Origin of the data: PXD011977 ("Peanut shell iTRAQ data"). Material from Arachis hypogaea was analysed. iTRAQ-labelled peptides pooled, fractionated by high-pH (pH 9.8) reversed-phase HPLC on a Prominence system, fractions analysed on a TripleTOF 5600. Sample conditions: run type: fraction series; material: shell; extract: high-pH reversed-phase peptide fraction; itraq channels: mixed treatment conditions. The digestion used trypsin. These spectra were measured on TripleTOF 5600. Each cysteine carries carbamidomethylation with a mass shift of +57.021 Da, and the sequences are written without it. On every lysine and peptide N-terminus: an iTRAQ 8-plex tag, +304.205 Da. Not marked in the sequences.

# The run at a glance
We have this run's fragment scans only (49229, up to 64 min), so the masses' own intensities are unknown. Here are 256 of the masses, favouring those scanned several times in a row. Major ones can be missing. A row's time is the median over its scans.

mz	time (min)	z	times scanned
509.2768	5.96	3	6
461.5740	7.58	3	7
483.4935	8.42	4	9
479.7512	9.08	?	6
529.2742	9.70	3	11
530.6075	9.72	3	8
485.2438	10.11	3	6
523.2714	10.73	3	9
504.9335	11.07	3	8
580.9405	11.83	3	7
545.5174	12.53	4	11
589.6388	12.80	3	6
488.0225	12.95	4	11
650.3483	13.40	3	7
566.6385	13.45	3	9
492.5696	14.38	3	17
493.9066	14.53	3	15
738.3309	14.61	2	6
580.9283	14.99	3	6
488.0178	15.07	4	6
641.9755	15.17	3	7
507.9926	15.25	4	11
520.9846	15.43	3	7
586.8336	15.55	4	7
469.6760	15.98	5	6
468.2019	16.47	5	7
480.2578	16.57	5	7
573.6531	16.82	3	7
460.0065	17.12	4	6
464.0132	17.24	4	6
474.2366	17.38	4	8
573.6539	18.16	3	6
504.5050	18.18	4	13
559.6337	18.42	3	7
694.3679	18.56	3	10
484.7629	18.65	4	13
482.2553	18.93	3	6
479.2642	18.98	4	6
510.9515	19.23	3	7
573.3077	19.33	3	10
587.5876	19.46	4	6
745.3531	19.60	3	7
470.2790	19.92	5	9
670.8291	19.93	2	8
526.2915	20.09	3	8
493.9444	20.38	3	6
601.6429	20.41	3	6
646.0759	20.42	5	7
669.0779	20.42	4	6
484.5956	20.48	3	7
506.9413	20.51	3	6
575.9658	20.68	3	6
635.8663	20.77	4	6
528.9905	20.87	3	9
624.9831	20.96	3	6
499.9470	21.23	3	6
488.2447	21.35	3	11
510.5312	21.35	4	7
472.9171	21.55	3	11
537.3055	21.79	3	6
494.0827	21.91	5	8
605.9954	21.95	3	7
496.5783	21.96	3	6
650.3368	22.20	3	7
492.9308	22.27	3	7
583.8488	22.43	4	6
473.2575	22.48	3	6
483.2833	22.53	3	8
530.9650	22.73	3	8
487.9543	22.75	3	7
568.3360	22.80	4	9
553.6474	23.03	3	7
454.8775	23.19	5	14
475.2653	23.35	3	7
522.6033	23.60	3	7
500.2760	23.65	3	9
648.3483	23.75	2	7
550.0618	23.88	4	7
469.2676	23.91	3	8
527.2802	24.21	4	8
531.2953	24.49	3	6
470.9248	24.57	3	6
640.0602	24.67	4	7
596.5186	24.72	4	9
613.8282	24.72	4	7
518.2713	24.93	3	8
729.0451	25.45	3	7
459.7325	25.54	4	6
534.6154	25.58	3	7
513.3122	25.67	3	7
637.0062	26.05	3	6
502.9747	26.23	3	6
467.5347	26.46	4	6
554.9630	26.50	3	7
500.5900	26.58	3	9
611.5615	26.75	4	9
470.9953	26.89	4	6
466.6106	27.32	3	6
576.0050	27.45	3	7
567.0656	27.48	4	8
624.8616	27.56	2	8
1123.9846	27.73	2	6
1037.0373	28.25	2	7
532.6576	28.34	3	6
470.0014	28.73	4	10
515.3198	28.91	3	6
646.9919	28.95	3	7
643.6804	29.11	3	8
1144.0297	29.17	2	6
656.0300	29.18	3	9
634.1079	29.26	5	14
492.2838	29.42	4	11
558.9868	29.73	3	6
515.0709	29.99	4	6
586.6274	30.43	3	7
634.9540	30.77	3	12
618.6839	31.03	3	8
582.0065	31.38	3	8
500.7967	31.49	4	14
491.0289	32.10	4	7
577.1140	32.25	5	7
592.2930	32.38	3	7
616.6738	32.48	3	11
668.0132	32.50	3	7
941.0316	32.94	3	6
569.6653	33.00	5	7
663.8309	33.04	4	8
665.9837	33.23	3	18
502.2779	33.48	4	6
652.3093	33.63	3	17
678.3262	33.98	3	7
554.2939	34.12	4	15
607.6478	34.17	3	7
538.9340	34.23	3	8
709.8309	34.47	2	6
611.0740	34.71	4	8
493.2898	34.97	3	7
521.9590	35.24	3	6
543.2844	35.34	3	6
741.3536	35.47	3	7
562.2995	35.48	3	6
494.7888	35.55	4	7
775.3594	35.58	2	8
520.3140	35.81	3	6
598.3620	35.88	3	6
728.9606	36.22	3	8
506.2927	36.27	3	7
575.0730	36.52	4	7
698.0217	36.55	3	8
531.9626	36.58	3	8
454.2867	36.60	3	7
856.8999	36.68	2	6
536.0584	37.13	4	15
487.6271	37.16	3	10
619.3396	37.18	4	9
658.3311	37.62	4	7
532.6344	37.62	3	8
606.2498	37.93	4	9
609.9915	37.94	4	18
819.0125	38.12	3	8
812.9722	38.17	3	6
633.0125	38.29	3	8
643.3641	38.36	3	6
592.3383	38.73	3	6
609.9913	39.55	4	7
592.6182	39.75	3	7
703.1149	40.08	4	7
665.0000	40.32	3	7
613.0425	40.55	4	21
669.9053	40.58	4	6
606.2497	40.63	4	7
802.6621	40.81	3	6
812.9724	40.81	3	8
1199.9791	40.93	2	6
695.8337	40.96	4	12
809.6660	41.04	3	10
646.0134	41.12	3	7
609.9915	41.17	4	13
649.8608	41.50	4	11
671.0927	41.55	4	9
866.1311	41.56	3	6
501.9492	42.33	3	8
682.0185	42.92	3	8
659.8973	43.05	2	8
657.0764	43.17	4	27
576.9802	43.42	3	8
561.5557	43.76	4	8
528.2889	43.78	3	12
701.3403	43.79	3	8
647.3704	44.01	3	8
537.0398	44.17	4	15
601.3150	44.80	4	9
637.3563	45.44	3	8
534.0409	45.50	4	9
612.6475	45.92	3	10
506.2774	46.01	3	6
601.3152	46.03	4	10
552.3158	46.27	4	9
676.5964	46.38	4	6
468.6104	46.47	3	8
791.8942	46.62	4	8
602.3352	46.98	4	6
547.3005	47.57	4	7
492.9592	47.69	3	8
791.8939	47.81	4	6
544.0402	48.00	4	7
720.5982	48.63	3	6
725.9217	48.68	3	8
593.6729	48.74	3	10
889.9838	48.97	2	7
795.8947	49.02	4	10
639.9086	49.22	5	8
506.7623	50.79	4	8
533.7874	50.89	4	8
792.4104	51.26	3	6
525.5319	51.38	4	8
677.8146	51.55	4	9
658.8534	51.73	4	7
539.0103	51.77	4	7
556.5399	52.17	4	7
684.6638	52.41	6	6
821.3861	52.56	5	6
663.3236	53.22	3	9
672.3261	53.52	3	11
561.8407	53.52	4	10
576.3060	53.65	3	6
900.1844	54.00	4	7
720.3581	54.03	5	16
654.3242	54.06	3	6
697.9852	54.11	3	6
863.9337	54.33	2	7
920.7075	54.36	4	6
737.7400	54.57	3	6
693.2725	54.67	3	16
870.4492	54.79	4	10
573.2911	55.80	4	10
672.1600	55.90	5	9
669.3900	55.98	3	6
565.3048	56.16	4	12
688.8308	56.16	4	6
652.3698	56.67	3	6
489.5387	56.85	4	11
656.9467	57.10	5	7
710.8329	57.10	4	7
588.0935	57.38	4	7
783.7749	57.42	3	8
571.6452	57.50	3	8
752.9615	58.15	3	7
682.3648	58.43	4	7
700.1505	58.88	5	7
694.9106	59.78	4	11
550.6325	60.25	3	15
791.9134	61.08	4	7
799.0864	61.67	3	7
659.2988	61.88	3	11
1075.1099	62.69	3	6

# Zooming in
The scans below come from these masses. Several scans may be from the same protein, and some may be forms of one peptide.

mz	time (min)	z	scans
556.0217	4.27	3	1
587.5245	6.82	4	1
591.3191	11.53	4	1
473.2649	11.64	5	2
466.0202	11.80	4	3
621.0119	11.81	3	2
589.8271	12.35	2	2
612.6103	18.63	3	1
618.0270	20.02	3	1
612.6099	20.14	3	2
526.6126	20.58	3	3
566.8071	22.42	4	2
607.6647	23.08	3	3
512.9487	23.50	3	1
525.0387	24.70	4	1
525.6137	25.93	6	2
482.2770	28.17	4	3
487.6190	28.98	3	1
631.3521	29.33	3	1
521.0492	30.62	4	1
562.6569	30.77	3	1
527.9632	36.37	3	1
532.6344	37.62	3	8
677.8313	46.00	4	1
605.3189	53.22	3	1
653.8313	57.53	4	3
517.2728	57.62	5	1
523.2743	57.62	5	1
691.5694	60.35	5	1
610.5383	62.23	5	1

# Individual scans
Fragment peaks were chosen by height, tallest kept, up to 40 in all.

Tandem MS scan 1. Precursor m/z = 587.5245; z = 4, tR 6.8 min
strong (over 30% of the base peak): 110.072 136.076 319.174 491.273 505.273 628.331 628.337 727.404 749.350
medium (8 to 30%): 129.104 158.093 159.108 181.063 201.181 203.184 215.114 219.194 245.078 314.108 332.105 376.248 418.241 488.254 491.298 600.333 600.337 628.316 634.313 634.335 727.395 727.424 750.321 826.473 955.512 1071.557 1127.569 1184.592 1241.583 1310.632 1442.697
Peak assignments:
mz,ion
319.17,y3 +SGR
418.24,y4 +V
505.27,y5 +S
634.31,y6 +E
749.35,y7 +D
376.25,b1 +A
491.27,b2 +D
628.34,b3 +H
727.40,b4 +V
826.47,b5 +V
955.51,b6 +E
1127.57,b8 +DG
1184.59,b9 +G
1241.58,b10 +G
1442.70,b13 +SGG
158.09,y1-NH3
215.11,y2-NH3
488.25,y5-NH3
1310.63,b11-H2O
600.34,a3
245.08,internal ED
332.11,internal DES
110.07,imm(H)
Rank 1: ADHVVEDGGGSGGGVDESVSGR, near certain

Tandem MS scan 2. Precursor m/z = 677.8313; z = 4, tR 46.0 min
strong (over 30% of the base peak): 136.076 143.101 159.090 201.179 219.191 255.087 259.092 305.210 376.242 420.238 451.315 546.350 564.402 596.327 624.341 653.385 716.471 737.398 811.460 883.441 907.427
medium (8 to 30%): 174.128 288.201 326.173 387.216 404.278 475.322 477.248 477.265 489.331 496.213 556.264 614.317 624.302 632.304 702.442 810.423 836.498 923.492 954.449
Peak assignments:
mz,ion
451.32,y1 +K
653.39,y3 +SD
883.44,y5 +DD
954.45,y6 +A
420.24,b1 +D
477.27,b2 +G
624.34,b3 +F
737.40,b4 +L
836.50,b5 +V
923.49,b6 +S
596.33,a3
556.26,internal PTLED
136.08,imm(Y)
305.21,whole tag
Rank 1: DGFLVSPTLEDYLADDSDK, near certain

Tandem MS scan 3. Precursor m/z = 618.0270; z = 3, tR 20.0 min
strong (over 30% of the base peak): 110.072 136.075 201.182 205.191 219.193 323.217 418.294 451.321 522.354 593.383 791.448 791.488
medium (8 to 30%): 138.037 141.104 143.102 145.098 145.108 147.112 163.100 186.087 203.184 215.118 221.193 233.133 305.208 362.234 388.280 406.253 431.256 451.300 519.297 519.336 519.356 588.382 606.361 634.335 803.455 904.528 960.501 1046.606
Peak assignments:
mz,ion
451.32,y1 +K
522.35,y2 +A
593.38,y3 +A
406.25,b1 +T
519.34,b2 +I
606.36,b3 +S
791.45,b5 +AN
904.53,b6 +I
1046.61,b8 +AA
305.21,whole tag
Rank 1: TISANIAANVAAK, near certain

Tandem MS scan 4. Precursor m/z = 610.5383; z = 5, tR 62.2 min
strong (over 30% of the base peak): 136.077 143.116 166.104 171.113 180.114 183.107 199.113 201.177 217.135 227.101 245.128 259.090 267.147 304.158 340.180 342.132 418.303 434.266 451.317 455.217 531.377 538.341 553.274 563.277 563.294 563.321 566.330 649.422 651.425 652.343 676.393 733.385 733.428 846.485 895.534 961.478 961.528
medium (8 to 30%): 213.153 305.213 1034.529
Peak assignments:
mz,ion
451.32,y1 +K
538.34,y2 +S
651.43,y3 +L
895.53,y5 +PF
434.27,b1 +E
563.29,b2 +E
676.39,b3 +I
733.39,b4 +G
846.49,b5 +L
961.53,b6 +D
340.18,internal PEL
342.13,internal DPE
455.22,internal LDPE
305.21,whole tag
Rank 1: EEIGLDPELVNVVTVLEPFLSK, very likely

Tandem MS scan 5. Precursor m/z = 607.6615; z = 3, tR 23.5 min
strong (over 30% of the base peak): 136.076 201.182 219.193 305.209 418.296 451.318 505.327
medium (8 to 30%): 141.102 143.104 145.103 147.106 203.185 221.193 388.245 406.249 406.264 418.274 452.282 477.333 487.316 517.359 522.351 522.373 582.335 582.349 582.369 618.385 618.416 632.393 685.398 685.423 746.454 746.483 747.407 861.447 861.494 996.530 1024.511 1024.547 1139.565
Peak assignments:
mz,ion
451.32,y1 +K
582.35,y2 +M
406.26,b1 +T
505.33,b2 +V
618.42,b3 +L
746.48,b4 +Q
1024.55,b6 +YD
1139.57,b7 +D
487.32,b2-H2O
477.33,a2
136.08,imm(Y)
305.21,whole tag
Rank 1: TVLQYDDVMK via the M+1 peak, near certain

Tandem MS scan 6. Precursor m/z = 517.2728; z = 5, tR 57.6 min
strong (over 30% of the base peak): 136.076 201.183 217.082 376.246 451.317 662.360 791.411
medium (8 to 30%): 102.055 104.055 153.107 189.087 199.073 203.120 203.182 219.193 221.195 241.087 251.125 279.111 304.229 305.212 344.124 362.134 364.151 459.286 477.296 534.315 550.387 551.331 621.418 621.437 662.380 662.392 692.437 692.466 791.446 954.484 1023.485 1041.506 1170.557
Peak assignments:
mz,ion
451.32,y1 +K
550.39,y2 +V
621.42,y3 +A
692.47,y4 +A
376.25,b1 +A
477.30,b2 +T
534.32,b3 +G
662.38,b4 +Q
791.41,b5 +E
954.48,b6 +Y
1041.51,b7 +S
1170.56,b8 +E
459.29,b2-H2O
1023.49,b7-H2O
189.09,internal SE-CO
199.07,internal SE-H2O
217.08,internal SE
251.13,internal FM-CO
279.11,internal FM
364.15,internal SEF
102.06,imm(E)
104.06,imm(M)
136.08,imm(Y)
305.21,whole tag
Rank 1: ATGQEYSELLSEFMAAVK, near certain

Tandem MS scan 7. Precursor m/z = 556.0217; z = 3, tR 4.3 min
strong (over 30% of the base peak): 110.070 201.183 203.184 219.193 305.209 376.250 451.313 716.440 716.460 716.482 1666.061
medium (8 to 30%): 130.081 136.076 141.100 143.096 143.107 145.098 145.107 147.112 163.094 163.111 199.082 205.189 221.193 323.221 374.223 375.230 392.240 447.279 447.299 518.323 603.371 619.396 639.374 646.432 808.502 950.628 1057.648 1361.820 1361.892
Peak assignments:
mz,ion
451.31,y1 +K
619.40,y3 +PA
716.46,y4 +P
376.25,b1 +A
447.28,b2 +A
518.32,b3 +A
950.63,b4 +K
1666.06,precursor
305.21,whole tag
Rank 1: AAAKPPAK, near certain

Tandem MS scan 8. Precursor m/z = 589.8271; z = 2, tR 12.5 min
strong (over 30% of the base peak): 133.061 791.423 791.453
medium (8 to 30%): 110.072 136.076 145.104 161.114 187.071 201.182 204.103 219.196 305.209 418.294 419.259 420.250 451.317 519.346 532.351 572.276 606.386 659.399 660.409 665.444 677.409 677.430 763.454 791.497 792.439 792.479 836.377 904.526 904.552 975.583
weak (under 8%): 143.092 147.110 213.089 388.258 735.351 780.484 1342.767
Peak assignments:
mz,ion
133.06,y1 +N
204.10,y2 +A
519.35,b2 +TI
606.39,b3 +S
677.41,b4 +A
791.45,b5 +N
904.55,b6 +I
975.58,b7 +A
187.07,y2-NH3
659.40,b4-H2O
763.45,a5
305.21,whole tag
Rank 1: TISANIAAN, near certain

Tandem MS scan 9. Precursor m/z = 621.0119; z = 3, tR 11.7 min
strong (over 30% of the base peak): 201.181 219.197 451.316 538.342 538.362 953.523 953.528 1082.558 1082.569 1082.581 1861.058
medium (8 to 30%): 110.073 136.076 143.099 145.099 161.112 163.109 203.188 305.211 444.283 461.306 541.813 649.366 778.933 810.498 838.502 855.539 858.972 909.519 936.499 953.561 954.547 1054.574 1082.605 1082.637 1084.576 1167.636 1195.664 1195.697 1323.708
Peak assignments:
mz,ion
451.32,y1 +K
538.34,y2 +S
461.31,b1 +R
838.50,b4 +LTY
953.53,b5 +D
1082.58,b6 +E
541.81,b6 2+
1195.66,b7 +I
1323.71,b8 +Q
649.37,y3-NH3
936.50,b5-NH3
810.50,a4
1054.57,a6
1861.06,precursor
136.08,imm(Y)
305.21,whole tag
954.55,b5 M+1
Rank 1: RLTYDEIQSK, near certain

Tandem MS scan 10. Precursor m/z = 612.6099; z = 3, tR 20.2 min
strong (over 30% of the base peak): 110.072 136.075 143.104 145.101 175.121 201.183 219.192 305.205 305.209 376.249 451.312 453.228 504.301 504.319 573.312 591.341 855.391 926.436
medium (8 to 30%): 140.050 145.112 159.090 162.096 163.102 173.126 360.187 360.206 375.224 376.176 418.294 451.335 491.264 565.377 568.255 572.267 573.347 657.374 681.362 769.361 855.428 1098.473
Peak assignments:
mz,ion
175.12,y1 +R
453.23,y3 +FM
568.26,y4 +D
681.36,y5 +L
855.39,y7 +SS
926.44,y8 +A
1098.47,y10 +GD
376.25,b1 +A
504.30,b2 +Q
591.34,b3 +S
376.18,y6-NH3 2+
573.35,b3-H2O
305.21,whole tag
Rank 1: AQSM[+15.9949]GDASSLDFMR, near certain

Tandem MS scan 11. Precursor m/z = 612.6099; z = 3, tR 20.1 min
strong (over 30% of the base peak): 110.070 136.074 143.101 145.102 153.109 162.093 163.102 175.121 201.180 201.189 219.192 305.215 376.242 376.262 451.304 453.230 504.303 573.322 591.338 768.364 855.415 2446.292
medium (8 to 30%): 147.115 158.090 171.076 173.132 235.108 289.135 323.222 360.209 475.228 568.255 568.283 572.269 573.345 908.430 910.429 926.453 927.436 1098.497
Same precursor as scan 10 and at about the same time. The peaks in common include that scan's b1, b2, b3, y1, y3, y4, y8 and y10.
Peak assignments:
mz,ion
175.12,y1 +R
453.23,y3 +FM
568.26,y4 +D
768.36,y6 +SL
855.42,y7 +S
926.45,y8 +A
1098.50,y10 +GD
376.24,b1 +A
504.30,b2 +Q
591.34,b3 +S
910.43,b6 +M[+15.9949]GD
158.09,y1-NH3
289.14,y2-NH3
908.43,y8-H2O
573.32,b3-H2O
305.22,whole tag
Rank 1: AQSM[+15.9949]GDASSLDFMR, near certain

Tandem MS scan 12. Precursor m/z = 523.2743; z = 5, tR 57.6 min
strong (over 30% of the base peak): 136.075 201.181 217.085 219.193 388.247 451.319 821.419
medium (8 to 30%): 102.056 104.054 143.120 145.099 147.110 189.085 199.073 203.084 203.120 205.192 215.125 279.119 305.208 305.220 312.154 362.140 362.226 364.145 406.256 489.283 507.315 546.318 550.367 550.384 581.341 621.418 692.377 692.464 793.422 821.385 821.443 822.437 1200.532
Peak assignments:
mz,ion
451.32,y1 +K
550.38,y2 +V
621.42,y3 +A
692.46,y4 +A
406.26,b1 +T
507.32,b2 +T
692.38,b4 +GQ
821.42,b5 +E
1200.53,b8 +YSE
489.28,b2-H2O
546.32,b3-H2O
793.42,a5
203.08,internal MA
364.15,internal SEF
102.06,imm(E)
104.05,imm(M)
136.08,imm(Y)
305.21,whole tag
Rank 1: TTGQEYSELLSEFMAAVK, near certain

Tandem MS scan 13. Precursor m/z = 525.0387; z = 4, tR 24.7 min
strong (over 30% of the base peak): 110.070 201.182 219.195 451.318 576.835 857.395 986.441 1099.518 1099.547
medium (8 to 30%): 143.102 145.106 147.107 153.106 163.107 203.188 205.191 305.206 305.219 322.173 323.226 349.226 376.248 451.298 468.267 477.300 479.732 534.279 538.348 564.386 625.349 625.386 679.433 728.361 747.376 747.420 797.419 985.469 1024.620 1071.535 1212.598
Peak assignments:
mz,ion
451.32,y1 +K
538.35,y2 +S
625.39,y3 +S
534.28,b2 +ND
728.36,b4 +HG
857.40,b5 +E
986.44,b6 +E
1099.52,b7 +L
1212.60,b8 +L
1071.54,a7
110.07,imm(H)
305.21,whole tag
Rank 1: NDHGEELLFLSSK, near certain

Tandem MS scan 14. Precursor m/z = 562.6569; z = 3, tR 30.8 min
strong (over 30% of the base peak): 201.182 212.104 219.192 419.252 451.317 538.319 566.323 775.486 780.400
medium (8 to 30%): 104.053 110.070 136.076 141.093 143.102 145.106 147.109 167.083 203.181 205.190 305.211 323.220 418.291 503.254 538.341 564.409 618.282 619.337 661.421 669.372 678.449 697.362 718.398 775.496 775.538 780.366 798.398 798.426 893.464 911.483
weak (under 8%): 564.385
Peak assignments:
mz,ion
451.32,y1 +K
564.41,y2 +I
678.45,y3 +N
775.50,y4 +P
419.25,b1 +N
566.32,b2 +F
697.36,b3 +M
798.43,b4 +T
911.48,b5 +L
661.42,y3-NH3
780.40,b4-H2O
893.46,b5-H2O
538.32,a2
669.37,a3
212.10,internal PN
104.05,imm(M)
305.21,whole tag
Rank 1: NFMTLPNIK, near certain

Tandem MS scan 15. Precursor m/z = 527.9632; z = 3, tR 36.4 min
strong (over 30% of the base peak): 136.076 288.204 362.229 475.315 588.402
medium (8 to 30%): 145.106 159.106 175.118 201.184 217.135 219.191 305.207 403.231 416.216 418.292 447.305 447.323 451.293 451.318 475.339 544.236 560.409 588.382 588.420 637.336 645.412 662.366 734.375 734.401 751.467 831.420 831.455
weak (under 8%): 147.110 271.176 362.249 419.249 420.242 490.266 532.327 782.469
Peak assignments:
mz,ion
175.12,y1 +R
288.20,y2 +I
403.23,y3 +N[+0.9840]
490.27,y4 +S
637.34,y5 +F
734.38,y6 +P
831.42,y7 +P
416.22,y7 2+
362.23,b1 +G
475.32,b2 +L
588.40,b3 +I
751.47,b4 +Y
271.18,y2-NH3
447.32,a2
560.41,a3
544.24,internal PPFSN[+0.9840]
136.08,imm(Y)
305.21,whole tag
Rank 1: GLIYPPFSN[+0.9840]IR, near certain

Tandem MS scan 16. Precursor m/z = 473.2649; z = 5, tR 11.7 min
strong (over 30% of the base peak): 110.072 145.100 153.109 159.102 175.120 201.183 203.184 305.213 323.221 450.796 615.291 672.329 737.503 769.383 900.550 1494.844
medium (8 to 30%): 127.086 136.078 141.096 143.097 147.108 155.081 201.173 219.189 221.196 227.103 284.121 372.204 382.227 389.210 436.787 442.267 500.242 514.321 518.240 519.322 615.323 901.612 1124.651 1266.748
Peak assignments:
mz,ion
175.12,y1 +R
389.21,y3 +VD
518.24,y4 +E
615.32,y5 +P
672.33,y6 +G
769.38,y7 +P
737.50,b1 +K
900.55,b2 +Y
450.80,b2 2+
519.32,b3 2+ +H
1124.65,b4 +S
1266.75,b6 +AA
1494.84,b8 +ID
500.24,y4-H2O
442.27,b2-NH3 2+
127.09,internal PG-CO
155.08,internal PG
227.10,internal PE
284.12,internal GPE
110.07,imm(H)
136.08,imm(Y)
305.21,whole tag
Rank 1: KYHSAAIDVPGPEVDR, near certain

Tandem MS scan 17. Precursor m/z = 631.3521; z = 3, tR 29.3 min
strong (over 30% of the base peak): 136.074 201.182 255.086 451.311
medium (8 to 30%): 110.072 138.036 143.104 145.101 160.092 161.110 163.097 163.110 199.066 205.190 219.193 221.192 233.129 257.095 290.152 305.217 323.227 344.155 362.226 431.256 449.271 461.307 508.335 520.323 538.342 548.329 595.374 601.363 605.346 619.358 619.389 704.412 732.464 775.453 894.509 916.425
Peak assignments:
mz,ion
451.31,y1 +K
508.34,y2 +G
595.37,y3 +S
362.23,b1 +G
461.31,b2 +V
619.36,b4 +GT
732.46,b5 +I
601.36,b4-H2O
136.07,imm(Y)
Rank 1: GVGTILSTYTSGK, near certain

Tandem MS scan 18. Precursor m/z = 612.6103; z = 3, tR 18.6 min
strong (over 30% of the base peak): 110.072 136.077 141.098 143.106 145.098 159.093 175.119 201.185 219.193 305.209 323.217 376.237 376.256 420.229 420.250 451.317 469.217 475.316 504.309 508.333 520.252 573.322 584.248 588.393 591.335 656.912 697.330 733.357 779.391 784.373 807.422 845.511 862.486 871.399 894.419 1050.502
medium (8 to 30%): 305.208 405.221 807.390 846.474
Same precursor as scan 10, but 2 min earlier. A modification may sit on another residue here, which would move the fragments between the two sites. The peaks in common include scan 10's b1, b2, b3 and y1.
Peak assignments:
mz,ion
175.12,y1 +R
469.22,y3 +FM[+15.9949]
584.25,y4 +D
697.33,y5 +L
784.37,y6 +S
871.40,y7 +S
376.26,b1 +A
504.31,b2 +Q
591.34,b3 +S
779.39,b5 +MG
894.42,b6 +D
405.22,y3-CH4SO
520.25,y4-CH4SO
807.39,y7-CH4SO
573.32,b3-H2O
305.21,whole tag
Rank 1: AQSMGDASSLDFM[+15.9949]R, near certain

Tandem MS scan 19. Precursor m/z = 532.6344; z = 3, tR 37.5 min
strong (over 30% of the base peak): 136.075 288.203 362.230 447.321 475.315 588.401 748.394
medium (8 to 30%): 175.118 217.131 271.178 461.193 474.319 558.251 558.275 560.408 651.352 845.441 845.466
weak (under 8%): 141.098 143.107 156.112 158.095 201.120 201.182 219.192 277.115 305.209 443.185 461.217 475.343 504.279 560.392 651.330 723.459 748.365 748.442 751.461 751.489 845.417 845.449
Peak assignments:
mz,ion
175.12,y1 +R
288.20,y2 +I
504.28,y4 +TD
651.35,y5 +F
748.39,y6 +P
845.45,y7 +P
362.23,b1 +G
475.32,b2 +L
588.40,b3 +I
751.46,b4 +Y
158.10,y1-NH3
271.18,y2-NH3
447.32,a2
560.41,a3
723.46,a4
558.25,internal PPFTD
136.08,imm(Y)
305.21,whole tag
Rank 1: GLIYPPFTDIR, near certain

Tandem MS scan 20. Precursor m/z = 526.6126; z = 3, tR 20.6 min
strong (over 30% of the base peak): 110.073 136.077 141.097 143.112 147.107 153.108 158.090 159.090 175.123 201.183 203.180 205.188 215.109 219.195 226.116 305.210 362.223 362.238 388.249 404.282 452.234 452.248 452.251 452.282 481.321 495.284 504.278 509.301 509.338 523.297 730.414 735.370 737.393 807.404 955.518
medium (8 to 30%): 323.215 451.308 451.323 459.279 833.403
Peak assignments:
mz,ion
175.12,y1 +R
504.28,y4 +LTD
833.40,y7 +DVD
362.24,b1 +G
509.30,b2 +F
158.09,y1-NH3
481.32,a2
110.07,imm(H)
305.21,whole tag
Rank 1: GFHVDVDLTDR, very likely

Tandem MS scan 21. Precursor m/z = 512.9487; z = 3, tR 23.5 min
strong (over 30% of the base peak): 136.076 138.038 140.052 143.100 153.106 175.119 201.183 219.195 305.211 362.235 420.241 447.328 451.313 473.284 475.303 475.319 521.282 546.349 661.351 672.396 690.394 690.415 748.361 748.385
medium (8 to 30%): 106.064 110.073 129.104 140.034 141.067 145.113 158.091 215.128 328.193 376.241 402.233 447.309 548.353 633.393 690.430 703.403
Peak assignments:
mz,ion
175.12,y1 +R
402.23,y4 +GLG
473.28,y5 +A
661.35,y7 +GM
748.39,y8 +S
362.24,b1 +G
475.32,b2 +L
546.35,b3 +A
633.39,b4 +S
690.42,b5 +G
158.09,y1-NH3
328.19,y3-NH3
672.40,b5-H2O
447.33,a2
305.21,whole tag
Rank 1: GLASGVSGMAGLGR, near certain

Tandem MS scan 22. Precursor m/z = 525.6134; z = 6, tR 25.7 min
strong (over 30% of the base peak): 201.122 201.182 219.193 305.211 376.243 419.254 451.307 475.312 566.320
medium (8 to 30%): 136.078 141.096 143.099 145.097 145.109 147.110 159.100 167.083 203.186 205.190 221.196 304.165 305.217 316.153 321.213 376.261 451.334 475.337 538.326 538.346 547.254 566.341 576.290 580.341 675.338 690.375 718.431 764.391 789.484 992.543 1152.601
Peak assignments:
mz,ion
304.17,y2 +ER
547.25,y4 +NE
576.29,y7 2+ +GDK
690.38,y9 2+ +DL
419.25,b1 +N
566.32,b2 +F
538.33,a2
316.15,internal DIS
305.21,whole tag
Rank 1: NFVDISKEDLDLGDKNEER, very likely

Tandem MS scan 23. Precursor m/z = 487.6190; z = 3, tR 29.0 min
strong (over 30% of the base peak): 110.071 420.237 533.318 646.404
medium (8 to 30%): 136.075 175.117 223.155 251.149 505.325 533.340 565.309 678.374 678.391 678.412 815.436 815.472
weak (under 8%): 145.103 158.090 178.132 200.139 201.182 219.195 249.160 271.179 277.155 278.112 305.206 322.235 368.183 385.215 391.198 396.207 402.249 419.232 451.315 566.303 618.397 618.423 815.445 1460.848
Peak assignments:
mz,ion
175.12,y1 +R
402.25,y3 +NL
565.31,y4 +Y
678.39,y5 +L
815.45,y6 +H
420.24,b1 +D
533.32,b2 +L
646.40,b3 +L
158.09,y1-NH3
271.18,y2-NH3
385.22,y3-NH3
505.33,a2
618.40,a3
1460.85,precursor
223.16,internal LH-CO
249.16,internal LY-CO
251.15,internal LH
277.16,internal LY
278.11,internal YN
391.20,internal LYN
110.07,imm(H)
136.08,imm(Y)
305.21,whole tag
566.30,y4 M+1
Rank 1: DLLHLYNLR, near certain

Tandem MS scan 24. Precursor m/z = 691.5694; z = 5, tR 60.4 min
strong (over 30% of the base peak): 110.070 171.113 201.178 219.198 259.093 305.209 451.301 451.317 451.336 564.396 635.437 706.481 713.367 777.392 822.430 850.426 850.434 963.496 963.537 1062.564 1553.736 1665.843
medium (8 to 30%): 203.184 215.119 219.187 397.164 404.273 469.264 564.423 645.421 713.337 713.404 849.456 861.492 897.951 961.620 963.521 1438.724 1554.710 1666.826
Peak assignments:
mz,ion
451.32,y1 +K
564.40,y2 +L
635.44,y3 +A
706.48,y4 +A
961.62,y7 +GVV
713.37,b4
850.43,b5 +H
963.52,b6 +L
1062.56,b7 +V
1438.72,b10 +FND
1553.74,b11 +D
777.39,b11 2+
1666.83,b12 +I
897.95,b13 2+ +Q
822.43,a5
171.11,internal VA
110.07,imm(H)
305.21,whole tag
Rank 1: YGTSHLVFNDDIQGTASVVLAGVVAALK, very likely

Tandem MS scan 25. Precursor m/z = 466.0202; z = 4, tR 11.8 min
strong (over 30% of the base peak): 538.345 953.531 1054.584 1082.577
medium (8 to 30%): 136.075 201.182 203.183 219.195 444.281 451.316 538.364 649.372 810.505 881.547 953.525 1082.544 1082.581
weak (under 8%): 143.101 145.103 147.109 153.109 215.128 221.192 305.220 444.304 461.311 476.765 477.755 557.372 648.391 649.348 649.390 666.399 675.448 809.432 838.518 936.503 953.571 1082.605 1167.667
Same neutral mass as scan 9, at another charge and at about the same time. Recurring here: that scan's b1, b4, b5, b6, y1 and y2.
Peak assignments:
mz,ion
451.32,y1 +K
538.35,y2 +S
666.40,y3 +Q
461.31,b1 +R
675.45,b3 +LT
838.52,b4 +Y
953.53,b5 +D
1082.58,b6 +E
648.39,y3-H2O
649.39,y3-NH3
557.37,b2-NH3
936.50,b5-NH3
810.51,a4
1054.58,a6
136.08,imm(Y)
Rank 1: RLTYDEIQSK, near certain

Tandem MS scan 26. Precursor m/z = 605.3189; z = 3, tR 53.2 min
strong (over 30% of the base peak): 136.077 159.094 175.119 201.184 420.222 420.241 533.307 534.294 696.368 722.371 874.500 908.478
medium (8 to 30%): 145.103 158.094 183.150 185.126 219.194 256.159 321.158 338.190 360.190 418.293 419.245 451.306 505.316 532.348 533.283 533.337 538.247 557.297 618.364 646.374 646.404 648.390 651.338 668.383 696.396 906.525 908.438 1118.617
Peak assignments:
mz,ion
175.12,y1 +R
338.19,y2 +Y
538.25,y4 +AE
651.34,y5 +L
722.37,y6 +A
908.48,y7 +W
1118.62,y9 +PL
420.24,b1 +D
533.34,b2 +I
696.40,b3 +Y
906.53,b5 +PL
158.09,y1-NH3
321.16,y2-NH3
505.32,a2
668.38,a3
185.13,internal AL
136.08,imm(Y)
159.09,imm(W)
Rank 1: DIYPLWALAEYR, near certain

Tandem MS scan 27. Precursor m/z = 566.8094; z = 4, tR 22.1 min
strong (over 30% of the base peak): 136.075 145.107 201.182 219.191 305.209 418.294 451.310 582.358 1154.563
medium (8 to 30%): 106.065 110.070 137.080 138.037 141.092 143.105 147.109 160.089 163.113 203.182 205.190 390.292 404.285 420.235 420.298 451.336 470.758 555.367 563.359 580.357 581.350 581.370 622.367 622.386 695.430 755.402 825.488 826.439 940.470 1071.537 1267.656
Peak assignments:
mz,ion
451.31,y1 +K
622.39,y3 +GN
755.40,b4
826.44,b5 +A
940.47,b6 +N
470.76,b6 2+
1071.54,b7 +M
1154.56,b8-H2O
1267.66,b9-H2O
110.07,imm(H)
305.21,whole tag
Rank 1: QHANANMTIMLIGNK, very likely

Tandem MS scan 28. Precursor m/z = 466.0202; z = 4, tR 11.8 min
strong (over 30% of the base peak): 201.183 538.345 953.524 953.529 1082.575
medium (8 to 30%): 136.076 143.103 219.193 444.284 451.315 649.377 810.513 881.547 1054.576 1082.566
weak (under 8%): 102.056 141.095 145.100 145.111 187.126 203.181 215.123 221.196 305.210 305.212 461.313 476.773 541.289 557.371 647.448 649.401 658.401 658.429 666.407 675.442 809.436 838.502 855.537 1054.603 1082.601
Same precursor as scan 25 and at about the same time. Shared peaks include that scan's b1, b3, b4, b5, b6, y1, y2 and y3.
Peak assignments:
mz,ion
451.32,y1 +K
538.35,y2 +S
666.41,y3 +Q
461.31,b1 +R
675.44,b3 +LT
838.50,b4 +Y
953.53,b5 +D
1082.58,b6 +E
649.38,y3-NH3
557.37,b2-NH3
647.45,a3
810.51,a4
1054.58,a6
102.06,imm(E)
136.08,imm(Y)
305.21,whole tag
Rank 1: RLTYDEIQSK, near certain

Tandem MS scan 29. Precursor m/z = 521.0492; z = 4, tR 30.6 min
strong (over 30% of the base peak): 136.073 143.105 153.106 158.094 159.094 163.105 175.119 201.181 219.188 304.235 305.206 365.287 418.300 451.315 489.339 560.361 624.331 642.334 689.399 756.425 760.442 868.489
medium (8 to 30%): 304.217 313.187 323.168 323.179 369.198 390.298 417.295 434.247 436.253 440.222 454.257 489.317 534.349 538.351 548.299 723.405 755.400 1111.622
Peak assignments:
mz,ion
175.12,y1 +R
369.20,y3 +HG
440.22,y4 +A
642.33,y6 +TT
755.40,y7 +I
868.49,y8 +L
323.18,y9 3+ +V
1111.62,y11 +GS
418.30,b1 +I
489.34,b2 +A
560.36,b3 +A
689.40,b4 +E
760.44,b5 +A
158.09,y1-NH3
624.33,y6-H2O
390.30,a1
454.26,internal PGSVL
305.21,whole tag
Rank 1: IAAEAIPGSVLITTAHGR, near certain

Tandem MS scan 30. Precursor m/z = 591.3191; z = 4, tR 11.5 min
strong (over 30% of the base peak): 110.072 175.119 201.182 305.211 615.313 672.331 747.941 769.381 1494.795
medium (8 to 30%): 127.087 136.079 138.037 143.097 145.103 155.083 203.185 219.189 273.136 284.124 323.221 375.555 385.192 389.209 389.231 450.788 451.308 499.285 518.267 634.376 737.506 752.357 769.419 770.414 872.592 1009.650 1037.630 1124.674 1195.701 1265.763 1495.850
The same neutral mass as scan 16, at another charge and at about the same time. Recurring here: that scan's b1, b2 2+, b4, y1, y3, y5, y6 and y7.
Peak assignments:
mz,ion
175.12,y1 +R
389.21,y3 +VD
518.27,y4 +E
615.31,y5 +P
672.33,y6 +G
769.38,y7 +P
385.19,y7 2+
737.51,b1 +K
450.79,b2 2+ +Y
1037.63,b3 +H
1124.67,b4 +S
375.56,b4 3+
1195.70,b5 +A
747.94,b8 2+ +AID
752.36,y7-NH3
872.59,a2
1009.65,a3
127.09,internal PG-CO
155.08,internal PG
284.12,internal GPE
110.07,imm(H)
136.08,imm(Y)
305.21,whole tag
Rank 1: KYHSAAIDVPGPEVDR, near certain

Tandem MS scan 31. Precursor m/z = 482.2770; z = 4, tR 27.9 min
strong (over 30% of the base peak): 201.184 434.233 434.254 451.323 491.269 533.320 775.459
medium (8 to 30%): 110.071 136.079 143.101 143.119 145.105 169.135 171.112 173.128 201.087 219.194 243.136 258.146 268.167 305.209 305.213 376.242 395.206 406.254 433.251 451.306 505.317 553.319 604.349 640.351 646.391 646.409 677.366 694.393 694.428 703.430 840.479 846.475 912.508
Peak assignments:
mz,ion
451.32,y1 +K
694.39,y3 +NE
491.27,y6 2+ +SSI
434.25,b1 +E
533.32,b2 +V
646.41,b3 +I
775.46,b4 +E
846.48,b5 +A
677.37,y3-NH3
406.25,a1
505.32,a2
143.12,internal AV-CO
171.11,internal AV
201.09,internal EA
243.14,internal IE
258.15,internal AVS
305.21,whole tag
Rank 1: EVIEAVSSINEK, near certain

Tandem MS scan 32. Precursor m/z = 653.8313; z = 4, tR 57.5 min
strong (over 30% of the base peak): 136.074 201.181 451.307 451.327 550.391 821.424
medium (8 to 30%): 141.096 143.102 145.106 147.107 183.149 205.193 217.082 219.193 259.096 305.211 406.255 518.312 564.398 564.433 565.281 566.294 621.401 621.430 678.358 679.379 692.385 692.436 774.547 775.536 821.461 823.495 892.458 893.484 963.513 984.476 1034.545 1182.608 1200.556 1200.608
The same neutral mass as scan 12, at another charge and at about the same time. Shared peaks include that scan's b1, b4, b5, b8, y1, y2 and y3.
Peak assignments:
mz,ion
451.33,y1 +K
550.39,y2 +V
621.43,y3 +A
692.44,y4 +A
823.50,y5 +M
406.26,b1 +T
692.39,b4 +TGQ
821.42,b5 +E
984.48,b6 +Y
1200.56,b8 +SE
136.07,imm(Y)
305.21,whole tag
Rank 1: TTGQEYSELLSEFMAAVK, near certain

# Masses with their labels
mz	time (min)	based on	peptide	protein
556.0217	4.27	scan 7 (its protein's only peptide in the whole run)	AAAKPPAK	H15 domain-containing protein (A0A445EFE6) (rests on one peptide)
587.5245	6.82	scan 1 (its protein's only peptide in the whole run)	ADHVVEDGGGSGGGVDESVSGR	Protein kinase domain-containing protein (A0A445AVP7) (rests on one peptide)
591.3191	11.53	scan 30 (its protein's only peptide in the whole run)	KYHSAAIDVPGPEVDR	3-cyanoalanine hydratase (A0A445A437) (rests on one peptide)
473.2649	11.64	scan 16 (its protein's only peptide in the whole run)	KYHSAAIDVPGPEVDR	3-cyanoalanine hydratase (A0A445A437) (rests on one peptide)
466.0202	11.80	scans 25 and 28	RLTYDEIQSK	33 kDa subunit of oxygen evolving system of photosystem II (A0A445C3D7)
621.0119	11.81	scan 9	RLTYDEIQSK	33 kDa subunit of oxygen evolving system of photosystem II (A0A445C3D7)
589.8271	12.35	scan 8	TISANIAAN	Malic enzyme (A0A445D2W2)
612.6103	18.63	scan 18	AQSMGDASSLDFM[+15.9949]R	Uncharacterized protein (A0A444YFP3)
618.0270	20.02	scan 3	TISANIAANVAAK	Malic enzyme (A0A445D2W2)
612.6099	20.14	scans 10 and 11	AQSM[+15.9949]GDASSLDFMR	Uncharacterized protein (A0A444YFP3)
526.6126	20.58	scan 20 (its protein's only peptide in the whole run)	GFHVDVDLTDR	threonine--tRNA ligase (A0A444Z6Q5) (rests on one peptide)
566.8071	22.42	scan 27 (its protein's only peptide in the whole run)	QHANANMTIMLIGNK	Ras-related protein RABB1c (A0A445DJI2) (rests on one peptide)
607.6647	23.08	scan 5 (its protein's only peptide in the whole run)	TVLQYDDVMK via the M+1 peak	Methionine aminopeptidase 2 (A0A445DKW0) (rests on one peptide)
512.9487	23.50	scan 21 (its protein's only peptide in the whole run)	GLASGVSGMAGLGR	Peptidase A1 domain-containing protein (A0A445CKP1) (rests on one peptide)
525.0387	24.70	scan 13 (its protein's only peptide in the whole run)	NDHGEELLFLSSK	glucose-6-phosphate 1-epimerase (A0A445DHQ6) (rests on one peptide)
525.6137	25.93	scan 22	NFVDISKEDLDLGDKNEER	Uncharacterized protein (A0A444YFP3)
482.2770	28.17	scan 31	EVIEAVSSINEK	Malic enzyme (A0A445D2W2)
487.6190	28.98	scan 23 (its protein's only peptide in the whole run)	DLLHLYNLR	Uncharacterized protein (A0A445DRF1) (rests on one peptide)
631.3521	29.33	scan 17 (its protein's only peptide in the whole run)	GVGTILSTYTSGK	Bystin (A0A444X825) (rests on one peptide)
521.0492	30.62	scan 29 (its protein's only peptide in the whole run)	IAAEAIPGSVLITTAHGR	Delta(3)-Delta(2)-enoyl-CoA isomerase (A0A444WY93) (rests on one peptide)
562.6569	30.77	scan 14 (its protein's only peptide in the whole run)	NFMTLPNIK	Uncharacterized protein (A0A444YCV8) (rests on one peptide)
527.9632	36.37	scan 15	GLIYPPFSN[+0.9840]IR	Malic enzyme (A0A445D2W2)
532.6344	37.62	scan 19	GLIYPPFTDIR	a variant or close relative of Malic enzyme (A0A445D2W2)
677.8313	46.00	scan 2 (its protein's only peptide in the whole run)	DGFLVSPTLEDYLADDSDK	Glutathione hydrolase (A0A444YZH6) (rests on one peptide)
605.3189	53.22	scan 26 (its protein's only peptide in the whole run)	DIYPLWALAEYR	Terpene cyclase/mutase family member (A0A444ZB23) (rests on one peptide)
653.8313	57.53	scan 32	TTGQEYSELLSEFMAAVK	a variant or close relative of Malic enzyme (A0A445D2W2)
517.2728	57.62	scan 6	ATGQEYSELLSEFMAAVK	Malic enzyme (A0A445D2W2)
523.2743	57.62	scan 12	TTGQEYSELLSEFMAAVK	a variant or close relative of Malic enzyme (A0A445D2W2)
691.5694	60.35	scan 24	YGTSHLVFNDDIQGTASVVLAGVVAALK	Malic enzyme (A0A445D2W2)
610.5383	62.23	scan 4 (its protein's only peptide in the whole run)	EEIGLDPELVNVVTVLEPFLSK	Nudix hydrolase domain-containing protein (A0A445DQU1) (rests on one peptide)

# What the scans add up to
- Scans 3, 6, 8, 12, 15, 19, 24, 31 and 32: 8 peptides of Malic enzyme (Ahy_A05g023259, A0A445D2W2) or of its close relatives.
- Scans 10, 11, 18 and 22: 2 peptides of Uncharacterized protein (Ahy_B07g088881, A0A444YFP3). These scans cover residues 597-615 and 671-684 of its 789 residues.